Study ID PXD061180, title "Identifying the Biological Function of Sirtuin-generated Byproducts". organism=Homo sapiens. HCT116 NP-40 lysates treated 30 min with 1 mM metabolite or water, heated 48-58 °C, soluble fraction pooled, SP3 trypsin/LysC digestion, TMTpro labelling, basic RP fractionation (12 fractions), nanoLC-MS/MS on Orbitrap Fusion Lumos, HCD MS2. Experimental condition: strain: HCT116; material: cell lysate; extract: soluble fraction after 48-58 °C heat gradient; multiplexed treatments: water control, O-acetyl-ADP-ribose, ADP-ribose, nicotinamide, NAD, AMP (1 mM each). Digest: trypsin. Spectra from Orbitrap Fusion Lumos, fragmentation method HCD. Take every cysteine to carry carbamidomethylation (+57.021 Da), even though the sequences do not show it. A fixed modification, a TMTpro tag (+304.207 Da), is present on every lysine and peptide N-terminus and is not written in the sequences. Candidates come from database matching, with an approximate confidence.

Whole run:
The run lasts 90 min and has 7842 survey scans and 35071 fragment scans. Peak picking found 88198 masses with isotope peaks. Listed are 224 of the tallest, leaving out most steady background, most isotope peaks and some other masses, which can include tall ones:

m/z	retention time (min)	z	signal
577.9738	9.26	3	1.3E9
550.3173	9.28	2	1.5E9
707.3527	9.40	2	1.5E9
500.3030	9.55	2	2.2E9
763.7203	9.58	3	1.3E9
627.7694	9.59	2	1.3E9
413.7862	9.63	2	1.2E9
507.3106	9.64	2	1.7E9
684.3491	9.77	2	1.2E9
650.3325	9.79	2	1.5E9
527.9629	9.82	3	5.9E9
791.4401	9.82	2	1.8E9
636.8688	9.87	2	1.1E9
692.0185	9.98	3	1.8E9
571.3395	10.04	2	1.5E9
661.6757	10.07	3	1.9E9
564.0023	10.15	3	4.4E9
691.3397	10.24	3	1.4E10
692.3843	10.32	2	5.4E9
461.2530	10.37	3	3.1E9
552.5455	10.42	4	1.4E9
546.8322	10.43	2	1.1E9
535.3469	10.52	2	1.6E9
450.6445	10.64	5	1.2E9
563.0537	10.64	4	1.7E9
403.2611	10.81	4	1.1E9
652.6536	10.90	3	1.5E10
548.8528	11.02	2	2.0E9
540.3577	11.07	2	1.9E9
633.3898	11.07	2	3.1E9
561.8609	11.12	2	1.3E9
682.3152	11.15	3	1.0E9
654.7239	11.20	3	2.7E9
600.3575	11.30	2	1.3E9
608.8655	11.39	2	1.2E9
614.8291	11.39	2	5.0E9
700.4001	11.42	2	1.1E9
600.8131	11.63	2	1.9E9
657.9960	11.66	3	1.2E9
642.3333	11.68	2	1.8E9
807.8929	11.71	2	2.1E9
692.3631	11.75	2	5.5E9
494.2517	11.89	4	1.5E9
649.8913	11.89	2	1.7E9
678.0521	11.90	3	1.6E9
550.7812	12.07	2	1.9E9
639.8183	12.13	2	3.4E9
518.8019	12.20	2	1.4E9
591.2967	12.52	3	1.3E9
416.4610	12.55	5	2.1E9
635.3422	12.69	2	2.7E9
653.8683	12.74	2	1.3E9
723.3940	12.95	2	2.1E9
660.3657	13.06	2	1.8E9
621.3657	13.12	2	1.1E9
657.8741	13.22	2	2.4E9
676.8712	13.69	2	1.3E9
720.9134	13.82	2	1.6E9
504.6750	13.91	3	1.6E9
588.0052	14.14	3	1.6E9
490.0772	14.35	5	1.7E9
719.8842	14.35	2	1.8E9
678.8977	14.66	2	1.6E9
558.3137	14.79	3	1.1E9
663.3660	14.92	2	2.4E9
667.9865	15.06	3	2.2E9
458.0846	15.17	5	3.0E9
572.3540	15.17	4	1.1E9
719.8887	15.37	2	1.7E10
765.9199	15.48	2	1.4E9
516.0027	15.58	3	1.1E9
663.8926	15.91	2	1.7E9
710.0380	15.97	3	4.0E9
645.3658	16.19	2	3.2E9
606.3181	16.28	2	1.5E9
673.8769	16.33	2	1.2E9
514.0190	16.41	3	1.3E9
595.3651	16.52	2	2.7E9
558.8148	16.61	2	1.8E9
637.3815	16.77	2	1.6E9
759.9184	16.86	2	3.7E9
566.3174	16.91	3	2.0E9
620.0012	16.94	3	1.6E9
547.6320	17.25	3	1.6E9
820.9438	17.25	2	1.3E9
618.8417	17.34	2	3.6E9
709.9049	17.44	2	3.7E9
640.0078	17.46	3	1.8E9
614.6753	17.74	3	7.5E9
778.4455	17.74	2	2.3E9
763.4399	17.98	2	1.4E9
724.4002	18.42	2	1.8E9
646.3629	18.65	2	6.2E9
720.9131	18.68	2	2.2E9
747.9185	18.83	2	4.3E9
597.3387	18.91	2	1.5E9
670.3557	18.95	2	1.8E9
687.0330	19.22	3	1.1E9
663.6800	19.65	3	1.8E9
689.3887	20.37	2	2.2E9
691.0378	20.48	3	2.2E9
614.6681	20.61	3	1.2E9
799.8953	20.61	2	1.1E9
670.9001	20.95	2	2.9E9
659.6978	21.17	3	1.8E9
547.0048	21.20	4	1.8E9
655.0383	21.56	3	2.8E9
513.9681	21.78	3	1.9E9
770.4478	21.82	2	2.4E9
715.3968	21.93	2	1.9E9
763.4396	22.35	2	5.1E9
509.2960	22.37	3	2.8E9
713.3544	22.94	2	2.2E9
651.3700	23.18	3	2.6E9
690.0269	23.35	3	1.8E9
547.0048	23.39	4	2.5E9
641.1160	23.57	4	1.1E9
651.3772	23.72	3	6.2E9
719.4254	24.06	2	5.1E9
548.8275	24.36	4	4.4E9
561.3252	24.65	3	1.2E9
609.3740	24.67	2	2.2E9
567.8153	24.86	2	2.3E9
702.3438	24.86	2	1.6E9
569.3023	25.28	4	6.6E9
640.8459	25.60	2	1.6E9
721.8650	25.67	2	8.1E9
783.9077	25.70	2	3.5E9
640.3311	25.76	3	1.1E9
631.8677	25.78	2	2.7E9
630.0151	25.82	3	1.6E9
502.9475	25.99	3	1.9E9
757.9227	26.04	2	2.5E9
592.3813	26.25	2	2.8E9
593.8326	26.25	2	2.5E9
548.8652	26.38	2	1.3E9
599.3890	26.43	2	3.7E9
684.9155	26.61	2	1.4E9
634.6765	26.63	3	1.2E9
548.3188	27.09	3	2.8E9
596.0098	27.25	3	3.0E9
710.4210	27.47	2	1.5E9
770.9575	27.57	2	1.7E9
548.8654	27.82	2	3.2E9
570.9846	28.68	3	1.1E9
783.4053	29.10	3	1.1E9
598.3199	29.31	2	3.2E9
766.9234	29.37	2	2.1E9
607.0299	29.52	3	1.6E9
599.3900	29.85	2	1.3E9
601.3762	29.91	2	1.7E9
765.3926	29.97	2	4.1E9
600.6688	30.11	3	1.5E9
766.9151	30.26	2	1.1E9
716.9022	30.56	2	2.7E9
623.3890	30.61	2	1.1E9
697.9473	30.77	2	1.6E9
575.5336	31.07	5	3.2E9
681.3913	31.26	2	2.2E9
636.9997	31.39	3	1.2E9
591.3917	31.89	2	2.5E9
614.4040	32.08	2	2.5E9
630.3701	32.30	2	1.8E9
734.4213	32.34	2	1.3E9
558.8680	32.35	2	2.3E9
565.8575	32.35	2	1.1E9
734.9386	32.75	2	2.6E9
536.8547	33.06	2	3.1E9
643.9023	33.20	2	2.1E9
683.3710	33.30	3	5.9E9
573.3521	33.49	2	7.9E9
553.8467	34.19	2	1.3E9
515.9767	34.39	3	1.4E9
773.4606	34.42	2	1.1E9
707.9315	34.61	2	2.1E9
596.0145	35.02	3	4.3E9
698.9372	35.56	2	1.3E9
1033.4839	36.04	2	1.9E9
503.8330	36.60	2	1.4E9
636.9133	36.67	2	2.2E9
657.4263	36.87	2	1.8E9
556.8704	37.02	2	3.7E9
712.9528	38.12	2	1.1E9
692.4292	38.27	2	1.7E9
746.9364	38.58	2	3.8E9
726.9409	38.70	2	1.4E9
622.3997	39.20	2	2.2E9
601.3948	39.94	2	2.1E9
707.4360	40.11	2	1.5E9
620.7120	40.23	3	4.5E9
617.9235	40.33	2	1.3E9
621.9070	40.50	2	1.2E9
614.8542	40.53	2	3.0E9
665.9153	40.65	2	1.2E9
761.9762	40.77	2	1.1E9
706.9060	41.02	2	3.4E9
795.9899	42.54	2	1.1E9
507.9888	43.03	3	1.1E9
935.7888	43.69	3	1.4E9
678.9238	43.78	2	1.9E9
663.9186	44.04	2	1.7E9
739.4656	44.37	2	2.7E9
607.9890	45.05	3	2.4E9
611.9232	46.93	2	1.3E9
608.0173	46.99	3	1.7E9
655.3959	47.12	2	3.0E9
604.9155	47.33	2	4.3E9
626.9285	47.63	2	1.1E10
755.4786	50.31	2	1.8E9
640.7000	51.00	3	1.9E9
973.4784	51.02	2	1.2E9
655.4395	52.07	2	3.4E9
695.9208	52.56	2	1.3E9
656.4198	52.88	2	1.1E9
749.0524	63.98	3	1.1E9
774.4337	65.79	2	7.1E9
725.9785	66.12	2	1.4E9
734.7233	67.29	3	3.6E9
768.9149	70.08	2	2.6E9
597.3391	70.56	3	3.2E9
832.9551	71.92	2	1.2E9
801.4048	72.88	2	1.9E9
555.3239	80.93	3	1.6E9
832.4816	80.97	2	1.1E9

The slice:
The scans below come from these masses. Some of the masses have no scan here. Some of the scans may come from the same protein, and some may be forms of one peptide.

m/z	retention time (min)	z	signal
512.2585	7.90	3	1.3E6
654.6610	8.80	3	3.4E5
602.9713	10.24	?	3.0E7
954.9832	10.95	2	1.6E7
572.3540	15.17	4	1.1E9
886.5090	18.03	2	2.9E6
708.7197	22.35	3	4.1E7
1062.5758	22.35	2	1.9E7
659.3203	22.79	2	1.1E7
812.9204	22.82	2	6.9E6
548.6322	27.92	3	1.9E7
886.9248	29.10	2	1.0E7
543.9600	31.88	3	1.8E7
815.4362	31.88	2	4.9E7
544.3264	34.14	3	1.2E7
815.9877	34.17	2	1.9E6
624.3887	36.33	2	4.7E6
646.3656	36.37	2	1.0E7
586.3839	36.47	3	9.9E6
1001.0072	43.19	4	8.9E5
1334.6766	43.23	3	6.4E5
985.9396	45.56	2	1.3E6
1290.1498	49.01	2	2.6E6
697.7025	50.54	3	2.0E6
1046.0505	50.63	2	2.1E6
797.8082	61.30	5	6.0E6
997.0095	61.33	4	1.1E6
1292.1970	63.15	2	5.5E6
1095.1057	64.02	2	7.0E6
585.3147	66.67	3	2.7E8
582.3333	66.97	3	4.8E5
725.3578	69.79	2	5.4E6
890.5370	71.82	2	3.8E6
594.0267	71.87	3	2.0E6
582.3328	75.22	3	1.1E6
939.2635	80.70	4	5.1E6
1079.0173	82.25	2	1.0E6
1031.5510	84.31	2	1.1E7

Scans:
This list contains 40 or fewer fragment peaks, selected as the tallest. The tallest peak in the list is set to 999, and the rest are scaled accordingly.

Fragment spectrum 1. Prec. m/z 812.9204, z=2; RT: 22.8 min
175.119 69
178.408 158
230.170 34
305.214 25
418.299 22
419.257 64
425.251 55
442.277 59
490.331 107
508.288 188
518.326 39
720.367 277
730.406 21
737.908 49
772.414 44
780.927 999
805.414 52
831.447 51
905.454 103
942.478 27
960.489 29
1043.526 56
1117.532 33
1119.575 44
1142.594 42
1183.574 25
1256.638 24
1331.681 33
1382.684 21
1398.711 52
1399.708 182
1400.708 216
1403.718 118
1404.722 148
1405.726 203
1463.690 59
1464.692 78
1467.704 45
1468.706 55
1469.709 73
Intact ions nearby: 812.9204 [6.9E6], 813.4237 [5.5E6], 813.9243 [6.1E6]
Ions assigned: 175.12 [y1 +R]; 442.28 [y4 +PGL]; 831.45 [y7 +QFN]; 960.49 [y8 +E]; 419.26 [b1 +N]; 518.33 [b2 +V]; 1183.57 [b7]; 425.25 [y4-NH3]; 942.48 [y8-H2O]; 1043.53 [y9-CH4SO]; 1142.59 [y10-CH4SO]; 730.41 [b4-CH4SO]; 1119.58 [b7-CH4SO]; 490.33 [a2]; 780.93 [p-CH4SO(2+)]; 305.21 [intact tag]
Candidates: {"NVM(ox)EQFNPGLR": "75%", "something else": "25%"}
From: BAR/IMD domain-containing adapter protein 2-like 1 (BAIAP2L1, Q9UHR4), if the peptide is right

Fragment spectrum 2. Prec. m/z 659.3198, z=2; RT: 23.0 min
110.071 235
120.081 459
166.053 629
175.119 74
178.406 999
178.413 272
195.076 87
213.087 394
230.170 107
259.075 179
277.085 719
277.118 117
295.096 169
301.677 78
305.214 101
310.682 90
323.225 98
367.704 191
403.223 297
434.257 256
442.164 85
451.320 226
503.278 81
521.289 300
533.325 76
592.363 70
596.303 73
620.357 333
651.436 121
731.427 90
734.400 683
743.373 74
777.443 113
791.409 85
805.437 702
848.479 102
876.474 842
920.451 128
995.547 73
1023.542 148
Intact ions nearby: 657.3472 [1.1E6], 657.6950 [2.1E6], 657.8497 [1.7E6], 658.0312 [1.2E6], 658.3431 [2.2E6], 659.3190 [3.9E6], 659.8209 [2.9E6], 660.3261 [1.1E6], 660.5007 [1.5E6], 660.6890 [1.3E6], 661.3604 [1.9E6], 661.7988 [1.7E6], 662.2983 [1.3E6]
Ions assigned: 166.05 [y1 +M(ox)]; 295.10 [y2 +E]; 442.16 [y3 +F]; 434.26 [b1 +E]; 521.29 [b2 +S]; 620.36 [b3 +V]; 734.40 [b4 +N]; 805.44 [b5 +A]; 876.47 [b6 +A]; 1023.54 [b7 +F]; 277.09 [y2-H2O]; 503.28 [b2-H2O]; 592.36 [a3]; 777.44 [a5]; 848.48 [a6]; 995.55 [a7]; 277.12 [int(FE)]; 120.08 [imm F]; 305.21 [intact tag]
Candidates: {"ESVNAAFEM(ox)": "99%"}
From: Enoyl-CoA hydratase, mitochondrial (ECHS1, P30084)

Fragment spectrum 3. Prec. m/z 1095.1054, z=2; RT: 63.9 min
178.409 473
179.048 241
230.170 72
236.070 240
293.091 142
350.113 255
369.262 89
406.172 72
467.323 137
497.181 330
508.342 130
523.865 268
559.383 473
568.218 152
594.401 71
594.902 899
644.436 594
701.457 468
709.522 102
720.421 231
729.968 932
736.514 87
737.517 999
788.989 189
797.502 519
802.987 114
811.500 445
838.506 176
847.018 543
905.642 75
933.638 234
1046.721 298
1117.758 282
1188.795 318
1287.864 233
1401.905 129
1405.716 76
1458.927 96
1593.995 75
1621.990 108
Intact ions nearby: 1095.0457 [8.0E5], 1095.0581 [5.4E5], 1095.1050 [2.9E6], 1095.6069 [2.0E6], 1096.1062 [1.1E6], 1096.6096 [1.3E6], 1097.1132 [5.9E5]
Ions assigned: 179.05 [y1 +C]; 236.07 [y2 +G]; 293.09 [y3 +G]; 350.11 [y4 +G]; 497.18 [y5 +F]; 568.22 [y6 +A]; 737.52 [b1 +K]; 933.64 [b3 +PV]; 1046.72 [b4 +I]; 1117.76 [b5 +A]; 1188.80 [b6 +A]; 1287.86 [b7 +V]; 1401.91 [b8 +N]; 701.46 [b8(2+)]; 1458.93 [b9 +G]; 729.97 [b9(2+)]; 1621.99 [b10 +Y]; 811.50 [b10(2+)]; 847.02 [b11(2+) +A]; 802.99 [b10-NH3(2+)]; 838.51 [b11-NH3(2+)]; 709.52 [a1]; 905.64 [a3]; 1594.00 [a10]; 406.17 [int(NGYA)]
Candidates: {"KPVIAAVNGYAFGGGC": "99%"}
From: Enoyl-CoA hydratase, mitochondrial (ECHS1, P30084)

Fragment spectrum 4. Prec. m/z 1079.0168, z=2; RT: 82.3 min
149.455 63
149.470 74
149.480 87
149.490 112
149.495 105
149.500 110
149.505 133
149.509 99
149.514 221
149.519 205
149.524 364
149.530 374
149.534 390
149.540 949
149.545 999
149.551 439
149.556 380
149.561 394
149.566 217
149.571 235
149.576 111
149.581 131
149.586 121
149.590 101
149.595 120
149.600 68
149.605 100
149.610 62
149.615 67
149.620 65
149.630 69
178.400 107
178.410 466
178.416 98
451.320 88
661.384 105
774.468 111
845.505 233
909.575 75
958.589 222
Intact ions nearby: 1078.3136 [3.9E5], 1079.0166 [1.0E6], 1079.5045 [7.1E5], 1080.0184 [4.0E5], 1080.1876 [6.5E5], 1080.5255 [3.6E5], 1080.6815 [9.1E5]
Ions assigned: 661.38 [b3 +QVE]; 774.47 [b4 +L]; 845.51 [b5 +A]; 958.59 [b6 +L]
Candidates: {"QVELALWDTAGQEDYD": "30%", "something else": "70%"}
From: Transforming protein RhoA (RHOA, P61586) (or a close relative), if the peptide is right

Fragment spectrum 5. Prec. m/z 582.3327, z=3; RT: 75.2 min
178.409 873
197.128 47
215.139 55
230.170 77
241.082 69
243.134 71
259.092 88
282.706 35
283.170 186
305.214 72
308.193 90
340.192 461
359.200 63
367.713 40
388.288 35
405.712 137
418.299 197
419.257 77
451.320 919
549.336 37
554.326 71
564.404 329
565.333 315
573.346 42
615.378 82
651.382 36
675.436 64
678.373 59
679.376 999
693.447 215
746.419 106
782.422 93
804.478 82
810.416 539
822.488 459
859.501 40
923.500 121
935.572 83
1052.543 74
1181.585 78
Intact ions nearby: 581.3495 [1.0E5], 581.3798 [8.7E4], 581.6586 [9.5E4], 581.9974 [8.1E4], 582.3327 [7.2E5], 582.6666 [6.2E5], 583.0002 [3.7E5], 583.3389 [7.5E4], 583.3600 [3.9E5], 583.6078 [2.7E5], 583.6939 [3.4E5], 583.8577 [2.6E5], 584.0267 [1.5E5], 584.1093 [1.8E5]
Ions assigned: 451.32 [y1 +K]; 564.40 [y2 +I]; 282.71 [y2(2+)]; 693.45 [y3 +E]; 822.49 [y4 +E]; 935.57 [y5 +I]; 418.30 [b1 +I]; 565.33 [b2 +M(ox)]; 679.38 [b3 +N]; 810.42 [b4 +M]; 923.50 [b5 +I]; 1052.54 [b6 +E]; 1181.59 [b7 +E]; 675.44 [y3-H2O]; 804.48 [y4-H2O]; 615.38 [b3-CH4SO]; 746.42 [b4-CH4SO]; 859.50 [b5-CH4SO]; 651.38 [a3]; 782.42 [a4]; 215.14 [int(IE-CO)]; 241.08 [int(EE-H2O)]; 243.13 [int(IE)]; 259.09 [int(EE)]; 305.21 [intact tag]
Candidates: {"IM(ox)NMIEEIK": "99%"}
From: BAR/IMD domain-containing adapter protein 2-like 1 (BAIAP2L1, Q9UHR4)

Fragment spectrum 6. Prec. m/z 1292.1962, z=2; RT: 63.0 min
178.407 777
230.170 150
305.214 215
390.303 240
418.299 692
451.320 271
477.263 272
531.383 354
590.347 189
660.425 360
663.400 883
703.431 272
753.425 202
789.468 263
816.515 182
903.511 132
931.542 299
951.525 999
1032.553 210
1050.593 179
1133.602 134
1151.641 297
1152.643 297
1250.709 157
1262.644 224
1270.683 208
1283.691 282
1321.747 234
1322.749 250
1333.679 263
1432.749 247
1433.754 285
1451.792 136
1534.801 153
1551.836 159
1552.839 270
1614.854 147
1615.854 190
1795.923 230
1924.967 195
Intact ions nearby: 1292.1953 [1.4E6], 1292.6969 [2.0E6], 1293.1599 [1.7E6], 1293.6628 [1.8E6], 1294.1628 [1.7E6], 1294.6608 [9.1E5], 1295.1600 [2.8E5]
Ions assigned: 753.43 [y7]; 951.53 [y9 +PT]; 1050.59 [y10 +V]; 1151.64 [y11 +T]; 1250.71 [y12 +V]; 1321.75 [y13 +A]; 1551.84 [y15 +TE]; 418.30 [b1 +L]; 531.38 [b2 +L]; 660.43 [b3 +E]; 789.47 [b4 +E]; 903.51 [b5 +N]; 1032.55 [b6 +E]; 1133.60 [b7 +T]; 1262.64 [b8 +E]; 1333.68 [b9 +A]; 1432.75 [b10 +V]; 1433.75 [y14-NH3]; 1534.80 [y15-NH3]; 1614.85 [b12-H2O]; 390.30 [a1]; 1283.69 [p-NH3(2+)]; 305.21 [intact tag]; 1152.64 [y11+i]; 1322.75 [y13+i]; 1552.84 [y15+i]; 1615.85 [b12-H2O+i]
Candidates: {"LLEENETEAVTVPTPSPTPVR": "99%"}
From: BAR/IMD domain-containing adapter protein 2-like 1 (BAIAP2L1, Q9UHR4)

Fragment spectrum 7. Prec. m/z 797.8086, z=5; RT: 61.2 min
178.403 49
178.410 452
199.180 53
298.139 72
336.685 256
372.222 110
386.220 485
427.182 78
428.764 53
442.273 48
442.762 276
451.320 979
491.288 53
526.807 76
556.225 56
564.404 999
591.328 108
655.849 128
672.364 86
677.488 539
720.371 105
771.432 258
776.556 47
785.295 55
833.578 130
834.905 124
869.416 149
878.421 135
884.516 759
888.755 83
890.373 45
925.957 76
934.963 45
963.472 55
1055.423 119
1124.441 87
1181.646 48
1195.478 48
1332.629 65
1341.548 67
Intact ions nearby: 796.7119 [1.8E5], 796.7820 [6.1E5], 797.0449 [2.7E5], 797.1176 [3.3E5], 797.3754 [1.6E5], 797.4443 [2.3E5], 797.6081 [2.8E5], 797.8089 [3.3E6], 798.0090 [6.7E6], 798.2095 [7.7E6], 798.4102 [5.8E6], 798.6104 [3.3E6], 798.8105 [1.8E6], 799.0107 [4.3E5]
Ions assigned: 451.32 [y1 +K]; 564.40 [y2 +I]; 677.49 [y3 +L]; 776.56 [y4 +V]; 833.58 [y5 +G]; 442.27 [b1 +H]; 672.36 [b3 +TE]; 336.69 [b3(2+)]; 771.43 [b4 +V]; 386.22 [b4(2+)]; 884.52 [b5 +L]; 442.76 [b5(2+)]; 491.29 [b6(2+) +P]; 526.81 [b7(2+) +A]; 1181.65 [b8 +E]; 591.33 [b8(2+)]; 655.85 [b9(2+) +E]; 720.37 [b10(2+) +E]; 834.91 [b12(2+) +ND]; 878.42 [b13(2+) +S]; 934.96 [b14(2+) +L]; 963.47 [b15(2+) +G]; 869.42 [b13-H2O(2+)]; 925.96 [b14-H2O(2+)]; 298.14 [int(PAE)]; 427.18 [int(PAEE)]; 556.23 [int(PAEEE)]
Candidates: {"HTEVLPAEEENDSLGADGTHGAGAMESAAGVLIK": "99%"}
From: Enhancer of mRNA-decapping protein 4 (EDC4, Q6P2E9)

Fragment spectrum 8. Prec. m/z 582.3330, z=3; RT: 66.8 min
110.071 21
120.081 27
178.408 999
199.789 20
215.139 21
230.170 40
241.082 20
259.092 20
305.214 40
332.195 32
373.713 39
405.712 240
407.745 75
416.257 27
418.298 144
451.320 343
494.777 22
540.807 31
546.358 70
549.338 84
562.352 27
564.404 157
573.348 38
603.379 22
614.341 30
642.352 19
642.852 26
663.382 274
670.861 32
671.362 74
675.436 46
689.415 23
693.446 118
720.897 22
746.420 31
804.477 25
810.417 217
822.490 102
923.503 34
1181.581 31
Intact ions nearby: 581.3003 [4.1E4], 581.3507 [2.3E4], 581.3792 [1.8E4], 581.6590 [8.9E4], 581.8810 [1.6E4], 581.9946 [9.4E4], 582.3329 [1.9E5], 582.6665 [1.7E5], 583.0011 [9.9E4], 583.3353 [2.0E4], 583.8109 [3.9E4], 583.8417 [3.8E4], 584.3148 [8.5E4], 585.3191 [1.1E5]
Same precursor as scan 5, but 8 min earlier. A modification may sit on another residue here, which would move the fragments between the two sites. Recurring here: that scan's b1, b4, b5, b7, y1, y2, y3 and y4.
Ions assigned: 451.32 [y1 +K]; 564.40 [y2 +I]; 693.45 [y3 +E]; 822.49 [y4 +E]; 418.30 [b1 +I]; 549.34 [b2 +M]; 663.38 [b3 +N]; 810.42 [b4 +M(ox)]; 923.50 [b5 +I]; 1181.58 [b7 +EE]; 675.44 [y3-H2O]; 804.48 [y4-H2O]; 746.42 [b4-CH4SO]; 241.08 [int(EE-H2O)]; 259.09 [int(EE)]; 305.21 [intact tag]
Candidates: {"IMNM(ox)IEEIK": "99%"}
From: BAR/IMD domain-containing adapter protein 2-like 1 (BAIAP2L1, Q9UHR4)

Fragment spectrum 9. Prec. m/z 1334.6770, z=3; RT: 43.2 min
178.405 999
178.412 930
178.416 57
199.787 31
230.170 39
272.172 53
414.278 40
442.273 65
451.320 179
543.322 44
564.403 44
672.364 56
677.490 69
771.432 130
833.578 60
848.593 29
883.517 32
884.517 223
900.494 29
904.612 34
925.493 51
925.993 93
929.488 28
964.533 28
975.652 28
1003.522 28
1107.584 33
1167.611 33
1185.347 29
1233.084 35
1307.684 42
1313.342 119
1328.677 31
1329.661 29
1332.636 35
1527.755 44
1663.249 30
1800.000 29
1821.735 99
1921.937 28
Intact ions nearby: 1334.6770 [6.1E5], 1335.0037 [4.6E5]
Ions assigned: 451.32 [y1 +K]; 564.40 [y2 +I]; 677.49 [y3 +L]; 833.58 [y5 +GV]; 904.61 [y6 +A]; 975.65 [y7 +A]; 442.27 [b1 +H]; 543.32 [b2 +T]; 672.36 [b3 +E]; 771.43 [b4 +V]; 884.52 [b5 +L]; 414.28 [a1]
Candidates: {"HTEVLPAEEENDSLGADGTHGAGAM(ox)ESAAGVLIK as its M+1 isotope": "80%", "HTEVLPAEEEN(deam)DSLGADGTHGAGAM(ox)ESAAGVLIK": "10%"}
The 1 Da shift has two readings: isotope or deamidation.
From: Enhancer of mRNA-decapping protein 4 (EDC4, Q6P2E9)

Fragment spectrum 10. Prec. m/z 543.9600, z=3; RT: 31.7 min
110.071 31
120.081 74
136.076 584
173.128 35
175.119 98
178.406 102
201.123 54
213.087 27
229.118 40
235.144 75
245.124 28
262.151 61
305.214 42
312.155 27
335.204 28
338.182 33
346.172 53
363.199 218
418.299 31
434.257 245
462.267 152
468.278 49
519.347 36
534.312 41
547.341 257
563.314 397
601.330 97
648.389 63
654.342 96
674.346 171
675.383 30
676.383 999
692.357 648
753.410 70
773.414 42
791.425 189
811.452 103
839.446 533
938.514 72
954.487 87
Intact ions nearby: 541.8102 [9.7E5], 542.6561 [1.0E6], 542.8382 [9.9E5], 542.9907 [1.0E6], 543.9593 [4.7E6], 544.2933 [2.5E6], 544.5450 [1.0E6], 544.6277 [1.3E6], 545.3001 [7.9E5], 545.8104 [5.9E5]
Ions assigned: 175.12 [y1 +R]; 262.15 [y2 +S]; 363.20 [y3 +T]; 462.27 [y4 +V]; 563.31 [y5 +T]; 692.36 [y6 +E]; 791.43 [y7 +V]; 954.49 [y8 +Y]; 434.26 [b1 +E]; 547.34 [b2 +I]; 676.38 [b3 +E]; 839.45 [b4 +Y]; 938.51 [b5 +V]; 245.12 [y2-NH3]; 346.17 [y3-NH3]; 674.35 [y6-H2O]; 773.41 [y7-H2O]; 519.35 [a2]; 648.39 [a3]; 811.45 [a4]; 173.13 [int(TV-CO)]; 201.12 [int(TV)]; 229.12 [int(VE)]; 136.08 [imm Y]; 305.21 [intact tag]
Candidates: {"EIEYVETVTSR": "99%"}
From: BAR/IMD domain-containing adapter protein 2-like 1 (BAIAP2L1, Q9UHR4)

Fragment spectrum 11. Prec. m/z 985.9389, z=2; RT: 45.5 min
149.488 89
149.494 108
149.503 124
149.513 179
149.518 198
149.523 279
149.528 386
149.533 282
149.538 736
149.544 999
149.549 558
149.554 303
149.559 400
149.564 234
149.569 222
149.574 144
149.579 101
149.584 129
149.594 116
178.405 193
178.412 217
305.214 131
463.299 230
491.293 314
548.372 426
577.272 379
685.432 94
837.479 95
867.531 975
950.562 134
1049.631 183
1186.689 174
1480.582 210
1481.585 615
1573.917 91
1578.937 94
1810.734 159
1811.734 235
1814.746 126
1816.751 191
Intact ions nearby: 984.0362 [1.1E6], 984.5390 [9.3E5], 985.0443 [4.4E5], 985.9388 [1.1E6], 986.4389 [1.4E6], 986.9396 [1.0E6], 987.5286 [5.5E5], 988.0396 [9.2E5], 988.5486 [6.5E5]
Ions assigned: 577.27 [y4]; 1480.58 [y11]; 491.29 [b1 +W]; 463.30 [a1]; 305.21 [intact tag]
Candidates: {"WPECECIDWSER": "60%", "something else": "40%"}
From: Transmembrane protein 50B (TMEM50B, P56557), if the peptide is right

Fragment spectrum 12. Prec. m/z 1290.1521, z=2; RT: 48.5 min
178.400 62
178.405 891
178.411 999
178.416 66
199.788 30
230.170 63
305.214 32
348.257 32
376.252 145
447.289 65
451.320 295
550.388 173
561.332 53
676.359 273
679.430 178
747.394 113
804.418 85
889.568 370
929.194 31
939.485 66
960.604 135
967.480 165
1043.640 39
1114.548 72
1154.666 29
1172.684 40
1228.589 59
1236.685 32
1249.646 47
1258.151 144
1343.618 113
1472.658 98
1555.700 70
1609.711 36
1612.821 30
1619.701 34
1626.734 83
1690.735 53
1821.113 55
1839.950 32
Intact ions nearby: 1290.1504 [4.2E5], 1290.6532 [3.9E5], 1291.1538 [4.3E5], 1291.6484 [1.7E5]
Ions assigned: 451.32 [y1 +K]; 550.39 [y2 +V]; 679.43 [y3 +E]; 889.57 [y5 +PI]; 960.60 [y6 +A]; 1236.69 [y8 +EM(ox)]; 1612.82 [y11 +FND]; 376.25 [b1 +A]; 447.29 [b2 +A]; 561.33 [b3 +N]; 676.36 [b4 +D]; 747.39 [b5 +A]; 804.42 [b6 +G]; 967.48 [b7 +Y]; 1114.55 [b8 +F]; 1228.59 [b9 +N]; 1343.62 [b10 +D]; 1472.66 [b11 +E]; 1619.70 [b12 +M(ox)]; 1690.74 [b13 +A]; 1043.64 [y7-CH4SO]; 1172.68 [y8-CH4SO]; 1839.95 [y14-CH4SO]; 1555.70 [b12-CH4SO]; 1626.73 [b13-CH4SO]; 348.26 [a1]; 939.49 [a7]; 1258.15 [p-CH4SO(2+)]; 305.21 [intact tag]
Candidates: {"AANDAGYFNDEM(ox)APIEVK": "99%"}
From: 3-ketoacyl-CoA thiolase, mitochondrial (ACAA2, P42765)

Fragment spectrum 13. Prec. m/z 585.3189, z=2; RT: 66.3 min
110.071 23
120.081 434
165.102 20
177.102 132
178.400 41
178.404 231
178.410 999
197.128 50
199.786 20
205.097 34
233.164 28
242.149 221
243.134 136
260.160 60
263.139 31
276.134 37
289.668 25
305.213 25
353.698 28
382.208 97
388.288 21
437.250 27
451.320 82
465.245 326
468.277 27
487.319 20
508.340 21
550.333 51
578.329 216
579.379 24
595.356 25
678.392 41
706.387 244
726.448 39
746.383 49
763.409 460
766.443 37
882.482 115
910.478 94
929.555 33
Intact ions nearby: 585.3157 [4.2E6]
Ions assigned: -
Candidates: no reliable match

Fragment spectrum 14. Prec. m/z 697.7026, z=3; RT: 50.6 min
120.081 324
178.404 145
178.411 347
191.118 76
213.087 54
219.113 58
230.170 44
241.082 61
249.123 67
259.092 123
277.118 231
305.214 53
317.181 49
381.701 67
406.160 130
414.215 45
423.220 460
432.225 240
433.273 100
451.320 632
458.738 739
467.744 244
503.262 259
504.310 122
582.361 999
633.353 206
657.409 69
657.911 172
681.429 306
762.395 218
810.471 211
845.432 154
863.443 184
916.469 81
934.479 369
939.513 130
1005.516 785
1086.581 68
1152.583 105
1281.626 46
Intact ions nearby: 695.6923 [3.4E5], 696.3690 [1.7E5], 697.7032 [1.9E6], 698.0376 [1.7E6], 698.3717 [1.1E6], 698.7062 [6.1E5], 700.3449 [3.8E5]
Ions assigned: 451.32 [y1 +K]; 582.36 [y2 +M]; 681.43 [y3 +V]; 810.47 [y4 +E]; 939.51 [y5 +E]; 1086.58 [y6 +F]; 433.27 [b1 +Q]; 504.31 [b2 +A]; 633.35 [b3 +E]; 762.40 [b4 +E]; 863.44 [b5 +T]; 934.48 [b6 +A]; 1005.52 [b7 +A]; 1152.58 [b8 +F]; 1281.63 [b9 +E]; 845.43 [b5-H2O]; 916.47 [b6-H2O]; 191.12 [int(AF-CO)]; 219.11 [int(AF)]; 241.08 [int(EE-H2O)]; 249.12 [int(FE-CO)]; 259.09 [int(EE)]; 277.12 [int(FE)]; 406.16 [int(FEE)]; 120.08 [imm F]; 305.21 [intact tag]
Candidates: {"QAEETAAFEEVMK": "99%"}
From: CREB-regulated transcription coactivator 1 (CRTC1, Q6UUV9)

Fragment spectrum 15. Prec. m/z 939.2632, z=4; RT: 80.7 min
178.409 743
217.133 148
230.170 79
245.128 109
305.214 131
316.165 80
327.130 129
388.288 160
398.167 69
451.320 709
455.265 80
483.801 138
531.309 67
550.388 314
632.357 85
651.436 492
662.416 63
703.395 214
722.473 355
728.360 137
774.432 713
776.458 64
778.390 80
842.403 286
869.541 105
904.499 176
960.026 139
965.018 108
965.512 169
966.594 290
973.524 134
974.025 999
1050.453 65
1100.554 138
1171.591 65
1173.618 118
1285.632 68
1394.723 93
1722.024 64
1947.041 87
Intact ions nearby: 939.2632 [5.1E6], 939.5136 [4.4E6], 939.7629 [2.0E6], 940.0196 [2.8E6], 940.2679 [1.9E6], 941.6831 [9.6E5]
Ions assigned: 451.32 [y1 +K]; 550.39 [y2 +V]; 651.44 [y3 +T]; 722.47 [y4 +A]; 869.54 [y5 +F]; 966.59 [y6 +P]; 483.80 [y6(2+)]; 904.50 [y14(2+)]; 531.31 [b2 +PE]; 632.36 [b3 +T]; 703.40 [b4 +A]; 774.43 [b5 +A]; 1100.55 [b8 +PND]; 1171.59 [b9 +A]; 1285.63 [b10 +N]; 1947.04 [b14]; 974.03 [b14(2+)]; 1394.72 [b22(2+)]; 965.02 [b14-H2O(2+)]; 965.51 [b14-NH3(2+)]; 217.13 [int(PF-CO)]; 245.13 [int(PF)]; 316.17 [int(PFA)]; 327.13 [int(PND)]; 398.17 [int(APND)]; 455.27 [int(PPFL)]; 662.42 [int(GTAK)]; 305.21 [intact tag]
Candidates: {"PETAAPNDANGTAKPPFLSGENPFATVK": "99%"}
From: BAR/IMD domain-containing adapter protein 2-like 1 (BAIAP2L1, Q9UHR4)

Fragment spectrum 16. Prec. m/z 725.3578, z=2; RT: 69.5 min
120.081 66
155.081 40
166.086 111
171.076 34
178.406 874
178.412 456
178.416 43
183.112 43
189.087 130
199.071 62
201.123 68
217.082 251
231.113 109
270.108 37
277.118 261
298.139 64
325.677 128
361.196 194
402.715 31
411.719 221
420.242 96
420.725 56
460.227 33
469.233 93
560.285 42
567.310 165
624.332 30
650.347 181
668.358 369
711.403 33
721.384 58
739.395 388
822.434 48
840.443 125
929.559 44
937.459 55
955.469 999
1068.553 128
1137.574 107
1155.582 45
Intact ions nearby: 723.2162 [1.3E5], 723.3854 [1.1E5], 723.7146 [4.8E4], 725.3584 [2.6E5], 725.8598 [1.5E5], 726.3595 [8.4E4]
Ions assigned: 166.09 [y1 +F]; 420.24 [b1 +D]; 567.31 [b2 +F]; 668.36 [b3 +T]; 739.40 [b4 +A]; 840.44 [b5 +T]; 955.47 [b6 +D]; 1068.55 [b7 +L]; 1155.58 [b8 +S]; 277.12 [y2-H2O]; 650.35 [b3-H2O]; 721.38 [b4-H2O]; 822.43 [b5-H2O]; 937.46 [b6-H2O]; 1137.57 [b8-H2O]; 711.40 [a4]; 183.11 [int(LS-H2O)]; 189.09 [int(TD-CO)]; 199.07 [int(TD-H2O)]; 201.12 [int(LS)]; 217.08 [int(TD)]; 120.08 [imm F]
Candidates: {"DFTATDLSEF": "99%"}
From: 3-ketoacyl-CoA thiolase, mitochondrial (ACAA2, P42765)

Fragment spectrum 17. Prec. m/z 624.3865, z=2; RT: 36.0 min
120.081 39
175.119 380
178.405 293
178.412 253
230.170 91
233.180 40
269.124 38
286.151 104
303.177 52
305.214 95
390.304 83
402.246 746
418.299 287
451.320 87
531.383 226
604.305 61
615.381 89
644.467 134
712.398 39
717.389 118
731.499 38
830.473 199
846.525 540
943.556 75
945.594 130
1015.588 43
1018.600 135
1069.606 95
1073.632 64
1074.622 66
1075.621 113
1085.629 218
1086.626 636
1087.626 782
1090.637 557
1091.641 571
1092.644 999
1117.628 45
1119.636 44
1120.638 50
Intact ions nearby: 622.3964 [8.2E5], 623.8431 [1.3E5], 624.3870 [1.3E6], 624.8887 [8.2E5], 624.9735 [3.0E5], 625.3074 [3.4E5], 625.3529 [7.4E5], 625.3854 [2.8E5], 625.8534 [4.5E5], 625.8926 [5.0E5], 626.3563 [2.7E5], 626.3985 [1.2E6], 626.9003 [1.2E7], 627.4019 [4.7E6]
Ions assigned: 175.12 [y1 +R]; 303.18 [y2 +Q]; 402.25 [y3 +V]; 604.31 [y5 +SD]; 717.39 [y6 +L]; 830.47 [y7 +I]; 418.30 [b1 +L]; 531.38 [b2 +I]; 644.47 [b3 +L]; 731.50 [b4 +S]; 846.53 [b5 +D]; 945.59 [b6 +V]; 286.15 [y2-NH3]; 390.30 [a1]; 615.38 [p-H2O(2+)]; 305.21 [intact tag]
Candidates: {"LILSDVQR": "99%"}
From: Enhancer of mRNA-decapping protein 4 (EDC4, Q6P2E9)

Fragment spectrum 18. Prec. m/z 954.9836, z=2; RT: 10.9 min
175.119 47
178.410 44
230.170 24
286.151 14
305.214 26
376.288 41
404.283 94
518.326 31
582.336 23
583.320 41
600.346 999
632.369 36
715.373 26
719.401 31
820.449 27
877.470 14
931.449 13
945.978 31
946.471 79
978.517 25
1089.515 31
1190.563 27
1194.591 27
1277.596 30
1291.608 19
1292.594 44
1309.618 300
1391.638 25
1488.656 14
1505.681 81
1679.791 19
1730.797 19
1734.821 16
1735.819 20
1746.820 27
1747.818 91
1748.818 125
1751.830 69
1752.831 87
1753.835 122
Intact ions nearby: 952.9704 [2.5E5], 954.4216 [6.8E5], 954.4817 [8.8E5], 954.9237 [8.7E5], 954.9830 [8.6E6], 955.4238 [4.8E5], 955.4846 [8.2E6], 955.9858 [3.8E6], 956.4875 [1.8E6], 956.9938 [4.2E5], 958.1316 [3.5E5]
Ions assigned: 175.12 [y1 +R]; 600.35 [y5]; 715.37 [y6 +D]; 931.45 [y8 +SE]; 1089.52 [y10 +GT]; 1190.56 [y11 +T]; 1277.60 [y12 +S]; 1391.64 [y13 +N]; 1505.68 [y14 +N]; 404.28 [b1 +V]; 518.33 [b2 +N]; 632.37 [b3 +N]; 719.40 [b4 +S]; 820.45 [b5 +T]; 877.47 [b6 +G]; 978.52 [b7 +T]; 1194.59 [b9 +SE]; 1309.62 [b10 +D]; 286.15 [y2-NH3]; 582.34 [y5-H2O]; 583.32 [y5-NH3]; 1488.66 [y14-NH3]; 1291.61 [b10-H2O]; 1292.59 [b10-NH3]; 376.29 [a1]; 945.98 [p-H2O(2+)]; 946.47 [p-NH3(2+)]; 305.21 [intact tag]
Candidates: {"VNNSTGTSEDPSLQR": "99%"}
From: BAR/IMD domain-containing adapter protein 2-like 1 (BAIAP2L1, Q9UHR4)

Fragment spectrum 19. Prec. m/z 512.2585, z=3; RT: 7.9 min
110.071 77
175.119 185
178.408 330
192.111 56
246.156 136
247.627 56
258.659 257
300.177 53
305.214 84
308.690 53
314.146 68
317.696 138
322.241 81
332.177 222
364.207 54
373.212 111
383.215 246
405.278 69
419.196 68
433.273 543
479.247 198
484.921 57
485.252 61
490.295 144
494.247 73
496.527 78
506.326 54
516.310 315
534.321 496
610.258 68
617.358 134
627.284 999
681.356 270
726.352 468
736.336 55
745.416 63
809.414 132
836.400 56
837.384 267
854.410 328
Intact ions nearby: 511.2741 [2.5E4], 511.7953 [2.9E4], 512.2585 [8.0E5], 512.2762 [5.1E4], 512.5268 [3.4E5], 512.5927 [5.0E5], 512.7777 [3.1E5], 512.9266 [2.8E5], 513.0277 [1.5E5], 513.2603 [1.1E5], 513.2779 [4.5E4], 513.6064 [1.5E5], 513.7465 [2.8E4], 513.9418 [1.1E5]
Ions assigned: 175.12 [y1 +R]; 246.16 [y2 +A]; 383.22 [y3 +H]; 192.11 [y3(2+)]; 627.28 [y5 +DE]; 314.15 [y5(2+)]; 726.35 [y6 +V]; 854.41 [y7 +Q]; 433.27 [b1 +Q]; 534.32 [b2 +T]; 681.36 [b3 +M(ox)]; 809.41 [b4 +Q]; 494.25 [y4-H2O]; 247.63 [y4-H2O(2+)]; 610.26 [y5-NH3]; 836.40 [y7-H2O]; 837.38 [y7-NH3]; 419.20 [y7-NH3(2+)]; 516.31 [b2-H2O]; 617.36 [b3-CH4SO]; 745.42 [b4-CH4SO]; 405.28 [a1]; 506.33 [a2]; 110.07 [imm H]; 305.21 [intact tag]
Candidates: {"QTM(ox)QVDEHAR": "99%"}
From: 3-ketoacyl-CoA thiolase, mitochondrial (ACAA2, P42765)

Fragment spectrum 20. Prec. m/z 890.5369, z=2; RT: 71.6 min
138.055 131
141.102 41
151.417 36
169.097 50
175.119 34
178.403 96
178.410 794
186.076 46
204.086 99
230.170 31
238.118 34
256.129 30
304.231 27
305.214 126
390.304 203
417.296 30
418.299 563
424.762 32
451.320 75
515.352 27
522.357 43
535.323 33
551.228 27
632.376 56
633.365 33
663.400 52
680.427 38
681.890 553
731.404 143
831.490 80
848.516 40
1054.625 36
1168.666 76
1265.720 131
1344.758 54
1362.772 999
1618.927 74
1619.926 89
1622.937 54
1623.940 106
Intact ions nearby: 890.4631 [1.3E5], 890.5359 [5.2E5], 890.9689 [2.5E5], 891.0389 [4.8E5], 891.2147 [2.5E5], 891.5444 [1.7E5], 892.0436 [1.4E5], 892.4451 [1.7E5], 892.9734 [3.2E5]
Ions assigned: 175.12 [y1 +R]; 731.40 [y7]; 1054.63 [y10 +PLL]; 1168.67 [y12 +GG]; 1265.72 [y13 +P]; 633.37 [y13(2+)]; 1362.77 [y14 +P]; 681.89 [y14(2+)]; 418.30 [b1 +L]; 515.35 [b2 +P]; 1344.76 [y14-H2O]; 390.30 [a1]; 238.12 [int(PSA-H2O)]; 256.13 [int(PSA)]; 535.32 [int(PGGPLL)]; 305.21 [intact tag]
Candidates: {"LPPGGPLLPSASLTR": "90%"}
From: CREB-regulated transcription coactivator 1 (CRTC1, Q6UUV9)

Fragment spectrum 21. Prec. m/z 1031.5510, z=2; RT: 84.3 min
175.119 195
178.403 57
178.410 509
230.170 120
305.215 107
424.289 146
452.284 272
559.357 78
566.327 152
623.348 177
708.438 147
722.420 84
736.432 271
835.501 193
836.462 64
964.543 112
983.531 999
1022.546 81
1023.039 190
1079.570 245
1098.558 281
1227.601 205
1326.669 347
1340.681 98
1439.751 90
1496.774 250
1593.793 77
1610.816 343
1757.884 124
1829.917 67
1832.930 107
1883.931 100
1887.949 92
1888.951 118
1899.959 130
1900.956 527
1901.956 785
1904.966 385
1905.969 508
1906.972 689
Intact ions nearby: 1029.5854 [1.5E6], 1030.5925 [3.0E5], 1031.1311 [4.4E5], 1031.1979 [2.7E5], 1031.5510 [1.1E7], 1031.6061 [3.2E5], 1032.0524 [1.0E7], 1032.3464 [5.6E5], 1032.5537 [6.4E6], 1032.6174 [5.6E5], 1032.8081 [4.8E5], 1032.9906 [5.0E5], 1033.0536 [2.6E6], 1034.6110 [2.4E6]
Ions assigned: 175.12 [y1 +R]; 559.36 [y5]; 722.42 [y6 +Y]; 836.46 [y7 +N]; 983.53 [y8 +F]; 1098.56 [y9 +D]; 1227.60 [y10 +E]; 1326.67 [y11 +V]; 1439.75 [y12 +I]; 1496.77 [y13 +G]; 1610.82 [y14 +N]; 452.28 [b1 +F]; 566.33 [b2 +N]; 623.35 [b3 +G]; 736.43 [b4 +I]; 835.50 [b5 +V]; 964.54 [b6 +E]; 1079.57 [b7 +D]; 1340.68 [b9 +FN]; 1593.79 [y14-NH3]; 1757.88 [b13-NH3]; 424.29 [a1]; 708.44 [a4]; 1022.55 [p-H2O(2+)]; 1023.04 [p-NH3(2+)]; 305.22 [intact tag]
Candidates: {"FNGIVEDFNYGTLLR": "99%"}
From: Protein PBDC1 (PBDC1, Q9BVG4)

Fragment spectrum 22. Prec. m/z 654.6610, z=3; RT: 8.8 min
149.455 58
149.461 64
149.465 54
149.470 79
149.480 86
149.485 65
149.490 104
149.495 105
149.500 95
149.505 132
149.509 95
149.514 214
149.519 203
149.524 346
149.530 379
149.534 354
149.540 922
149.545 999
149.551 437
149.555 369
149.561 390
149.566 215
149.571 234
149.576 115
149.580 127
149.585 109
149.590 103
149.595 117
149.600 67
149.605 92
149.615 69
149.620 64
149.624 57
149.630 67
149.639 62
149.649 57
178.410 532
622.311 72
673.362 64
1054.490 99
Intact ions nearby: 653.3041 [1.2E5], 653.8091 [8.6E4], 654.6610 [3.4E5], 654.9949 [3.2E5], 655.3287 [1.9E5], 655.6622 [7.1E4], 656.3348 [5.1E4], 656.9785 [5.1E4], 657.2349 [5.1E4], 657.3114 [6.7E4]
Ions assigned: 673.36 [y6]; 1054.49 [y9 +DEH]
Candidates: {"QTM(ox)QVDEHARPQTT": "55%", "something else": "45%"}
From: 3-ketoacyl-CoA thiolase, mitochondrial (ACAA2, P42765), if the peptide is right

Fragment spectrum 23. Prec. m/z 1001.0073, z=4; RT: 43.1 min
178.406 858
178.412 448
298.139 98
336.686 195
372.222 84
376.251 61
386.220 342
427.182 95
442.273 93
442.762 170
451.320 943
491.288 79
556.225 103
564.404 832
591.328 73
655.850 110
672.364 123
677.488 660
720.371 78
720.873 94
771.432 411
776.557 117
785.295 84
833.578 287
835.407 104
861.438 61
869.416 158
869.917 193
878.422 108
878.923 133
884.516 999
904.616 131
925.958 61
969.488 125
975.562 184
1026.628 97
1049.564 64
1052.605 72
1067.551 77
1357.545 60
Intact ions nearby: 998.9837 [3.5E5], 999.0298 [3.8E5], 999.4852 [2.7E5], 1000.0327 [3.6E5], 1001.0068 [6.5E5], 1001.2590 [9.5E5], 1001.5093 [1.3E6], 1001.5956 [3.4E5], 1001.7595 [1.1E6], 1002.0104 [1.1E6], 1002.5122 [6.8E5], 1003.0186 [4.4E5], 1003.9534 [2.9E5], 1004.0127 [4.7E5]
Relative to scan 7, this peptide measures about 15.99 Da heavier. Recurring here: that scan's b9(2+), b10(2+), b13(2+), y1, y2, y3, y4 and y5.
Ions assigned: 451.32 [y1 +K]; 564.40 [y2 +I]; 677.49 [y3 +L]; 776.56 [y4 +V]; 833.58 [y5 +G]; 904.62 [y6 +A]; 442.27 [b1 +H]; 672.36 [b3 +TE]; 336.69 [b3(2+)]; 771.43 [b4 +V]; 386.22 [b4(2+)]; 884.52 [b5 +L]; 442.76 [b5(2+)]; 491.29 [b6(2+) +P]; 1052.61 [b7 +A]; 591.33 [b8(2+) +E]; 655.85 [b9(2+) +E]; 720.37 [b10(2+) +E]; 878.42 [b13(2+) +NDS]; 869.42 [b13-H2O(2+)]; 869.92 [b13-NH3(2+)]; 925.96 [b14-H2O(2+)]; 298.14 [int(PAE)]; 427.18 [int(PAEE)]; 556.23 [int(PAEEE)]; 720.87 [b10(2+)+i]; 878.92 [b13(2+)+i]
Candidates: {"HTEVLPAEEENDSLGADGTHGAGAM(ox)ESAAGVLIK": "90%"}
From: Enhancer of mRNA-decapping protein 4 (EDC4, Q6P2E9)

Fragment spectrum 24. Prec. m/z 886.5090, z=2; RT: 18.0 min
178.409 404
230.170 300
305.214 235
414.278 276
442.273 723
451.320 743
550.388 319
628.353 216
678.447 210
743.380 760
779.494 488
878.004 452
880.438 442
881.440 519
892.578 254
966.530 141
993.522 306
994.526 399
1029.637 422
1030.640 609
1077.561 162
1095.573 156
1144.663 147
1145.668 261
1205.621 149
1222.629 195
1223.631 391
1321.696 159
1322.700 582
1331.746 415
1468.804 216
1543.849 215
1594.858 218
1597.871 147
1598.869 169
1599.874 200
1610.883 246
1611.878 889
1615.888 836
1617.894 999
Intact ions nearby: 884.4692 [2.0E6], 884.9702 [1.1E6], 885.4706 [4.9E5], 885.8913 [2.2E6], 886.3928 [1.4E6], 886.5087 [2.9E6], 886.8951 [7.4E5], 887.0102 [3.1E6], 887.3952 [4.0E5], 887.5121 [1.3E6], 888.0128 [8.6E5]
Ions assigned: 451.32 [y1 +K]; 550.39 [y2 +V]; 678.45 [y3 +Q]; 779.49 [y4 +T]; 892.58 [y5 +L]; 1029.64 [y6 +H]; 1144.66 [y7 +D]; 442.27 [b1 +H]; 628.35 [b2 +W]; 743.38 [b3 +D]; 880.44 [b4 +H]; 993.52 [b5 +L]; 1222.63 [b7 +TQ]; 1321.70 [b8 +V]; 414.28 [a1]; 305.21 [intact tag]
Candidates: {"HWDHLTQVK": "99%"}
From: Enoyl-CoA hydratase, mitochondrial (ECHS1, P30084)

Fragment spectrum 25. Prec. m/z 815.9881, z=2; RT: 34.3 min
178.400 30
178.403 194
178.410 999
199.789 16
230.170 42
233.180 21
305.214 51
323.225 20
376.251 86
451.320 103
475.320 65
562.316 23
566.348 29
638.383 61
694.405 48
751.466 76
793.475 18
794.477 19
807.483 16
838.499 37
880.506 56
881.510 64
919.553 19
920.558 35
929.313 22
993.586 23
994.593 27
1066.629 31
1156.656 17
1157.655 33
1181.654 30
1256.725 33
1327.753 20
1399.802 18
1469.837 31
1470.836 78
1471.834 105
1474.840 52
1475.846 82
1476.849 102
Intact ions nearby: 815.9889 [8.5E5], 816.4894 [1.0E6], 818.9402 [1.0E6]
Ions assigned: 451.32 [y1 +K]; 566.35 [y2 +D]; 694.41 [y3 +Q]; 793.48 [y4 +V]; 880.51 [y5 +S]; 993.59 [y6 +I]; 1156.66 [y7 +Y]; 376.25 [b1 +A]; 475.32 [b2 +V]; 638.38 [b3 +Y]; 751.47 [b4 +I]; 838.50 [b5 +S]; 919.55 [b6-H2O]; 305.21 [intact tag]; 994.59 [y6+i]
Candidates: {"AVYISVQDK": "99%"}
From: Protein PBDC1 (PBDC1, Q9BVG4)

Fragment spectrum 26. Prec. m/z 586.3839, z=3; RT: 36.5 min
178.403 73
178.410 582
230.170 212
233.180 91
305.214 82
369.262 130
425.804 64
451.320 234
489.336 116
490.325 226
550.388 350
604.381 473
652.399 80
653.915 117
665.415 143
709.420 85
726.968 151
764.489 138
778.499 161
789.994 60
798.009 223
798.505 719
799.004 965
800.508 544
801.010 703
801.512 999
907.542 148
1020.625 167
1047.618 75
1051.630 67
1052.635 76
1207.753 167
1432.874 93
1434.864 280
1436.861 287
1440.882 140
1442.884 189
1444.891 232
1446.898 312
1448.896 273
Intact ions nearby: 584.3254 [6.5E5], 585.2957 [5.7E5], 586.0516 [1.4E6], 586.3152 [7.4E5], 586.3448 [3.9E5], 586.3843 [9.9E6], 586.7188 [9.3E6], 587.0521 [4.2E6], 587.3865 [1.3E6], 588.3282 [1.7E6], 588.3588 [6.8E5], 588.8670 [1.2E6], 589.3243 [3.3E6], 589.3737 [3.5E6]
Ions assigned: 451.32 [y1 +K]; 550.39 [y2 +V]; 665.42 [y3 +D]; 778.50 [y4 +L]; 907.54 [y5 +E]; 1020.63 [y6 +I]; 369.26 [b1(2+) +K]; 425.80 [b2(2+) +I]; 490.33 [b3(2+) +E]; 1207.75 [b5 +LD]; 604.38 [b5(2+)]; 653.92 [b6(2+) +V]; 305.21 [intact tag]
Candidates: {"KIELDVK": "99%"}
From: BAR/IMD domain-containing adapter protein 2-like 1 (BAIAP2L1, Q9UHR4)

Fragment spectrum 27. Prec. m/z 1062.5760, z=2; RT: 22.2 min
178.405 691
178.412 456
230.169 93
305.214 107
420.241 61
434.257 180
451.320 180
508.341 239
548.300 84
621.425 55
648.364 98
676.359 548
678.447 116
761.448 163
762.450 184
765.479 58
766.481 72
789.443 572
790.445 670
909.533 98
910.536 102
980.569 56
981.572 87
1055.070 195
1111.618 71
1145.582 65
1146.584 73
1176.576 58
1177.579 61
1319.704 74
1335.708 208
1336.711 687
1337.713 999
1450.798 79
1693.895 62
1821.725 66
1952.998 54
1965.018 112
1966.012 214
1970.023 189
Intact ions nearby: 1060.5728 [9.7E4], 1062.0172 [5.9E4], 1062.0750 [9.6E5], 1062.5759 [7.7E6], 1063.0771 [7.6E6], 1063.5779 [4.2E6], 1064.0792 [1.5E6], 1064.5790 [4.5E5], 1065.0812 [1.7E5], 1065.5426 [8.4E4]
Ions assigned: 451.32 [y1 +K]; 508.34 [y2 +G]; 621.43 [y3 +L]; 678.45 [y4 +G]; 765.48 [y5 +S]; 909.53 [y7 +GS]; 980.57 [y8 +A]; 1335.71 [y11 +PEE]; 434.26 [b1 +E]; 548.30 [b2 +N]; 676.36 [b3 +Q]; 789.44 [b4 +I]; 648.36 [a3]; 761.45 [a4]; 305.21 [intact tag]; 910.54 [y7+i]
Candidates: {"ENQIPEEAGSSGLGK": "99%"}
From: PCNA-associated factor (PCLAF, Q15004)

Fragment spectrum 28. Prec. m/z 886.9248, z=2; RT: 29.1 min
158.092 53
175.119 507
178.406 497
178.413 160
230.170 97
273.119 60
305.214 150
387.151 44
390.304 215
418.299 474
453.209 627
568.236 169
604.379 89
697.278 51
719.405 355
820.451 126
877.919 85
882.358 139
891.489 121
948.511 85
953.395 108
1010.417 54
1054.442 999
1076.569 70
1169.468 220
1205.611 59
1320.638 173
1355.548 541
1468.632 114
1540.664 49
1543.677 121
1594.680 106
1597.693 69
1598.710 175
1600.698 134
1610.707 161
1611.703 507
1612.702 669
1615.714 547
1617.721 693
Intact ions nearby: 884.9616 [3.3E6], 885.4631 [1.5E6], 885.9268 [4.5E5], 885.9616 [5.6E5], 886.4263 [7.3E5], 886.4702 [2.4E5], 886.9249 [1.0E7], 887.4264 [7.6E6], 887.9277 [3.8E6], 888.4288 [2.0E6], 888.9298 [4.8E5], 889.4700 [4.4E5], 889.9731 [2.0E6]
Ions assigned: 175.12 [y1 +R]; 453.21 [y3 +YD]; 568.24 [y4 +D]; 697.28 [y5 +E]; 882.36 [y7 +GQ]; 953.40 [y8 +A]; 1054.44 [y9 +T]; 1169.47 [y10 +D]; 1355.55 [y11 +W]; 418.30 [b1 +L]; 604.38 [b2 +W]; 719.41 [b3 +D]; 820.45 [b4 +T]; 891.49 [b5 +A]; 948.51 [b6 +G]; 1076.57 [b7 +Q]; 1205.61 [b8 +E]; 1320.64 [b9 +D]; 158.09 [y1-NH3]; 273.12 [y2-NH3]; 390.30 [a1]; 877.92 [p-H2O(2+)]; 305.21 [intact tag]
Candidates: {"LWDTAGQEDYDR": "99%"}
From: Transforming protein RhoA (RHOA, P61586) (or a close relative)

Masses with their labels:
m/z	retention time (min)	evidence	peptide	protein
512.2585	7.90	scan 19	QTM(ox)QVDEHAR	ACAA2
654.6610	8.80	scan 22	QTM(ox)QVDEHARPQTT (uncertain)	ACAA2, if the peptide is right
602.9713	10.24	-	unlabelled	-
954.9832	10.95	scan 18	VNNSTGTSEDPSLQR	BAIAP2L1
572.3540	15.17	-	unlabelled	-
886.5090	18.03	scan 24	HWDHLTQVK	ECHS1
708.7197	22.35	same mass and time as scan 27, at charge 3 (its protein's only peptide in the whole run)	ENQIPEEAGSSGLGK	PCLAF (rests on one peptide)
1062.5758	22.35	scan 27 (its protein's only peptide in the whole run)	ENQIPEEAGSSGLGK	PCLAF (rests on one peptide)
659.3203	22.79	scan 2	ESVNAAFEM(ox)	ECHS1
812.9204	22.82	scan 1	NVM(ox)EQFNPGLR (uncertain)	BAIAP2L1, if the peptide is right
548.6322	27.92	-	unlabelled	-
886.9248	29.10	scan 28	LWDTAGQEDYDR	RHOA (or a close relative)
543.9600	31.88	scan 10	EIEYVETVTSR	BAIAP2L1
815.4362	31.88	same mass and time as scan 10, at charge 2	EIEYVETVTSR	BAIAP2L1
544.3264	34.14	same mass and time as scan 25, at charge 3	AVYISVQDK	PBDC1
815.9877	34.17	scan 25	AVYISVQDK	PBDC1
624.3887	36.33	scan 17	LILSDVQR	EDC4
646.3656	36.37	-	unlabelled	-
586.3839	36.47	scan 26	KIELDVK	BAIAP2L1
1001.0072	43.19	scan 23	HTEVLPAEEENDSLGADGTHGAGAM(ox)ESAAGVLIK	EDC4
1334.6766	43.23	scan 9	HTEVLPAEEENDSLGADGTHGAGAM(ox)ESAAGVLIK as its M+1 isotope (uncertain)	EDC4
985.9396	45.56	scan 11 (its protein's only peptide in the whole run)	WPECECIDWSER (uncertain)	TMEM50B, if the peptide is right (rests on one peptide)
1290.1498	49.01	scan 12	AANDAGYFNDEM(ox)APIEVK	ACAA2
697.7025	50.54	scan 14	QAEETAAFEEVMK	CRTC1
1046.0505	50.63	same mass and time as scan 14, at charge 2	QAEETAAFEEVMK	CRTC1
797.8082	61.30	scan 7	HTEVLPAEEENDSLGADGTHGAGAMESAAGVLIK	EDC4
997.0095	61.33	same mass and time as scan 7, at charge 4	HTEVLPAEEENDSLGADGTHGAGAMESAAGVLIK	EDC4
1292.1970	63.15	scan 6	LLEENETEAVTVPTPSPTPVR	BAIAP2L1
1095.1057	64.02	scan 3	KPVIAAVNGYAFGGGC	ECHS1
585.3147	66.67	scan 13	unlabelled	-
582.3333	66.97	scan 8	IMNM(ox)IEEIK	BAIAP2L1
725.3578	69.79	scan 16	DFTATDLSEF	ACAA2
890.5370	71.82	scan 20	LPPGGPLLPSASLTR	CRTC1
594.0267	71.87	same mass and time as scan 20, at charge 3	LPPGGPLLPSASLTR	CRTC1
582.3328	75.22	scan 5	IM(ox)NMIEEIK	BAIAP2L1
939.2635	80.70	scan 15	PETAAPNDANGTAKPPFLSGENPFATVK	BAIAP2L1
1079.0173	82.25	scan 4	QVELALWDTAGQEDYD (only a guess)	RHOA (or a close relative), if the peptide is right
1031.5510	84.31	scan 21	FNGIVEDFNYGTLLR	PBDC1

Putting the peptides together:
- Scans 2, 3 and 24: 3 peptides of Enoyl-CoA hydratase, mitochondrial (ECHS1, P30084). These scans cover residues 119-143 and 242-250 of its 290 residues.
- Scans 5, 6, 8, 10, 15, 18 and 26: 6 peptides of BAR/IMD domain-containing adapter protein 2-like 1 (BAIAP2L1, Q9UHR4). These scans cover residues 107-113, 160-170, 239-247, 314-328, 399-419 and 469-496 of its 511 residues. Scan 1 may belong here too.
- Scans 7, 9, 17 and 23: 2 peptides of Enhancer of mRNA-decapping protein 4 (EDC4, Q6P2E9). These scans cover residues 421-428 and 474-507 of its 1401 residues.
- Scans 12, 16 and 19: 3 peptides of 3-ketoacyl-CoA thiolase, mitochondrial (ACAA2, P42765). These scans cover residues 26-35, 192-209 and 215-224 of its 397 residues. Scan 22 may belong here too.
- Scans 14 and 20: 2 peptides of CREB-regulated transcription coactivator 1 (CRTC1, Q6UUV9). These scans cover residues 21-33 and 392-406 of its 634 residues.
- Scans 21 and 25: 2 peptides of Protein PBDC1 (PBDC1, Q9BVG4). These scans cover residues 108-122 and 157-165 of its 233 residues.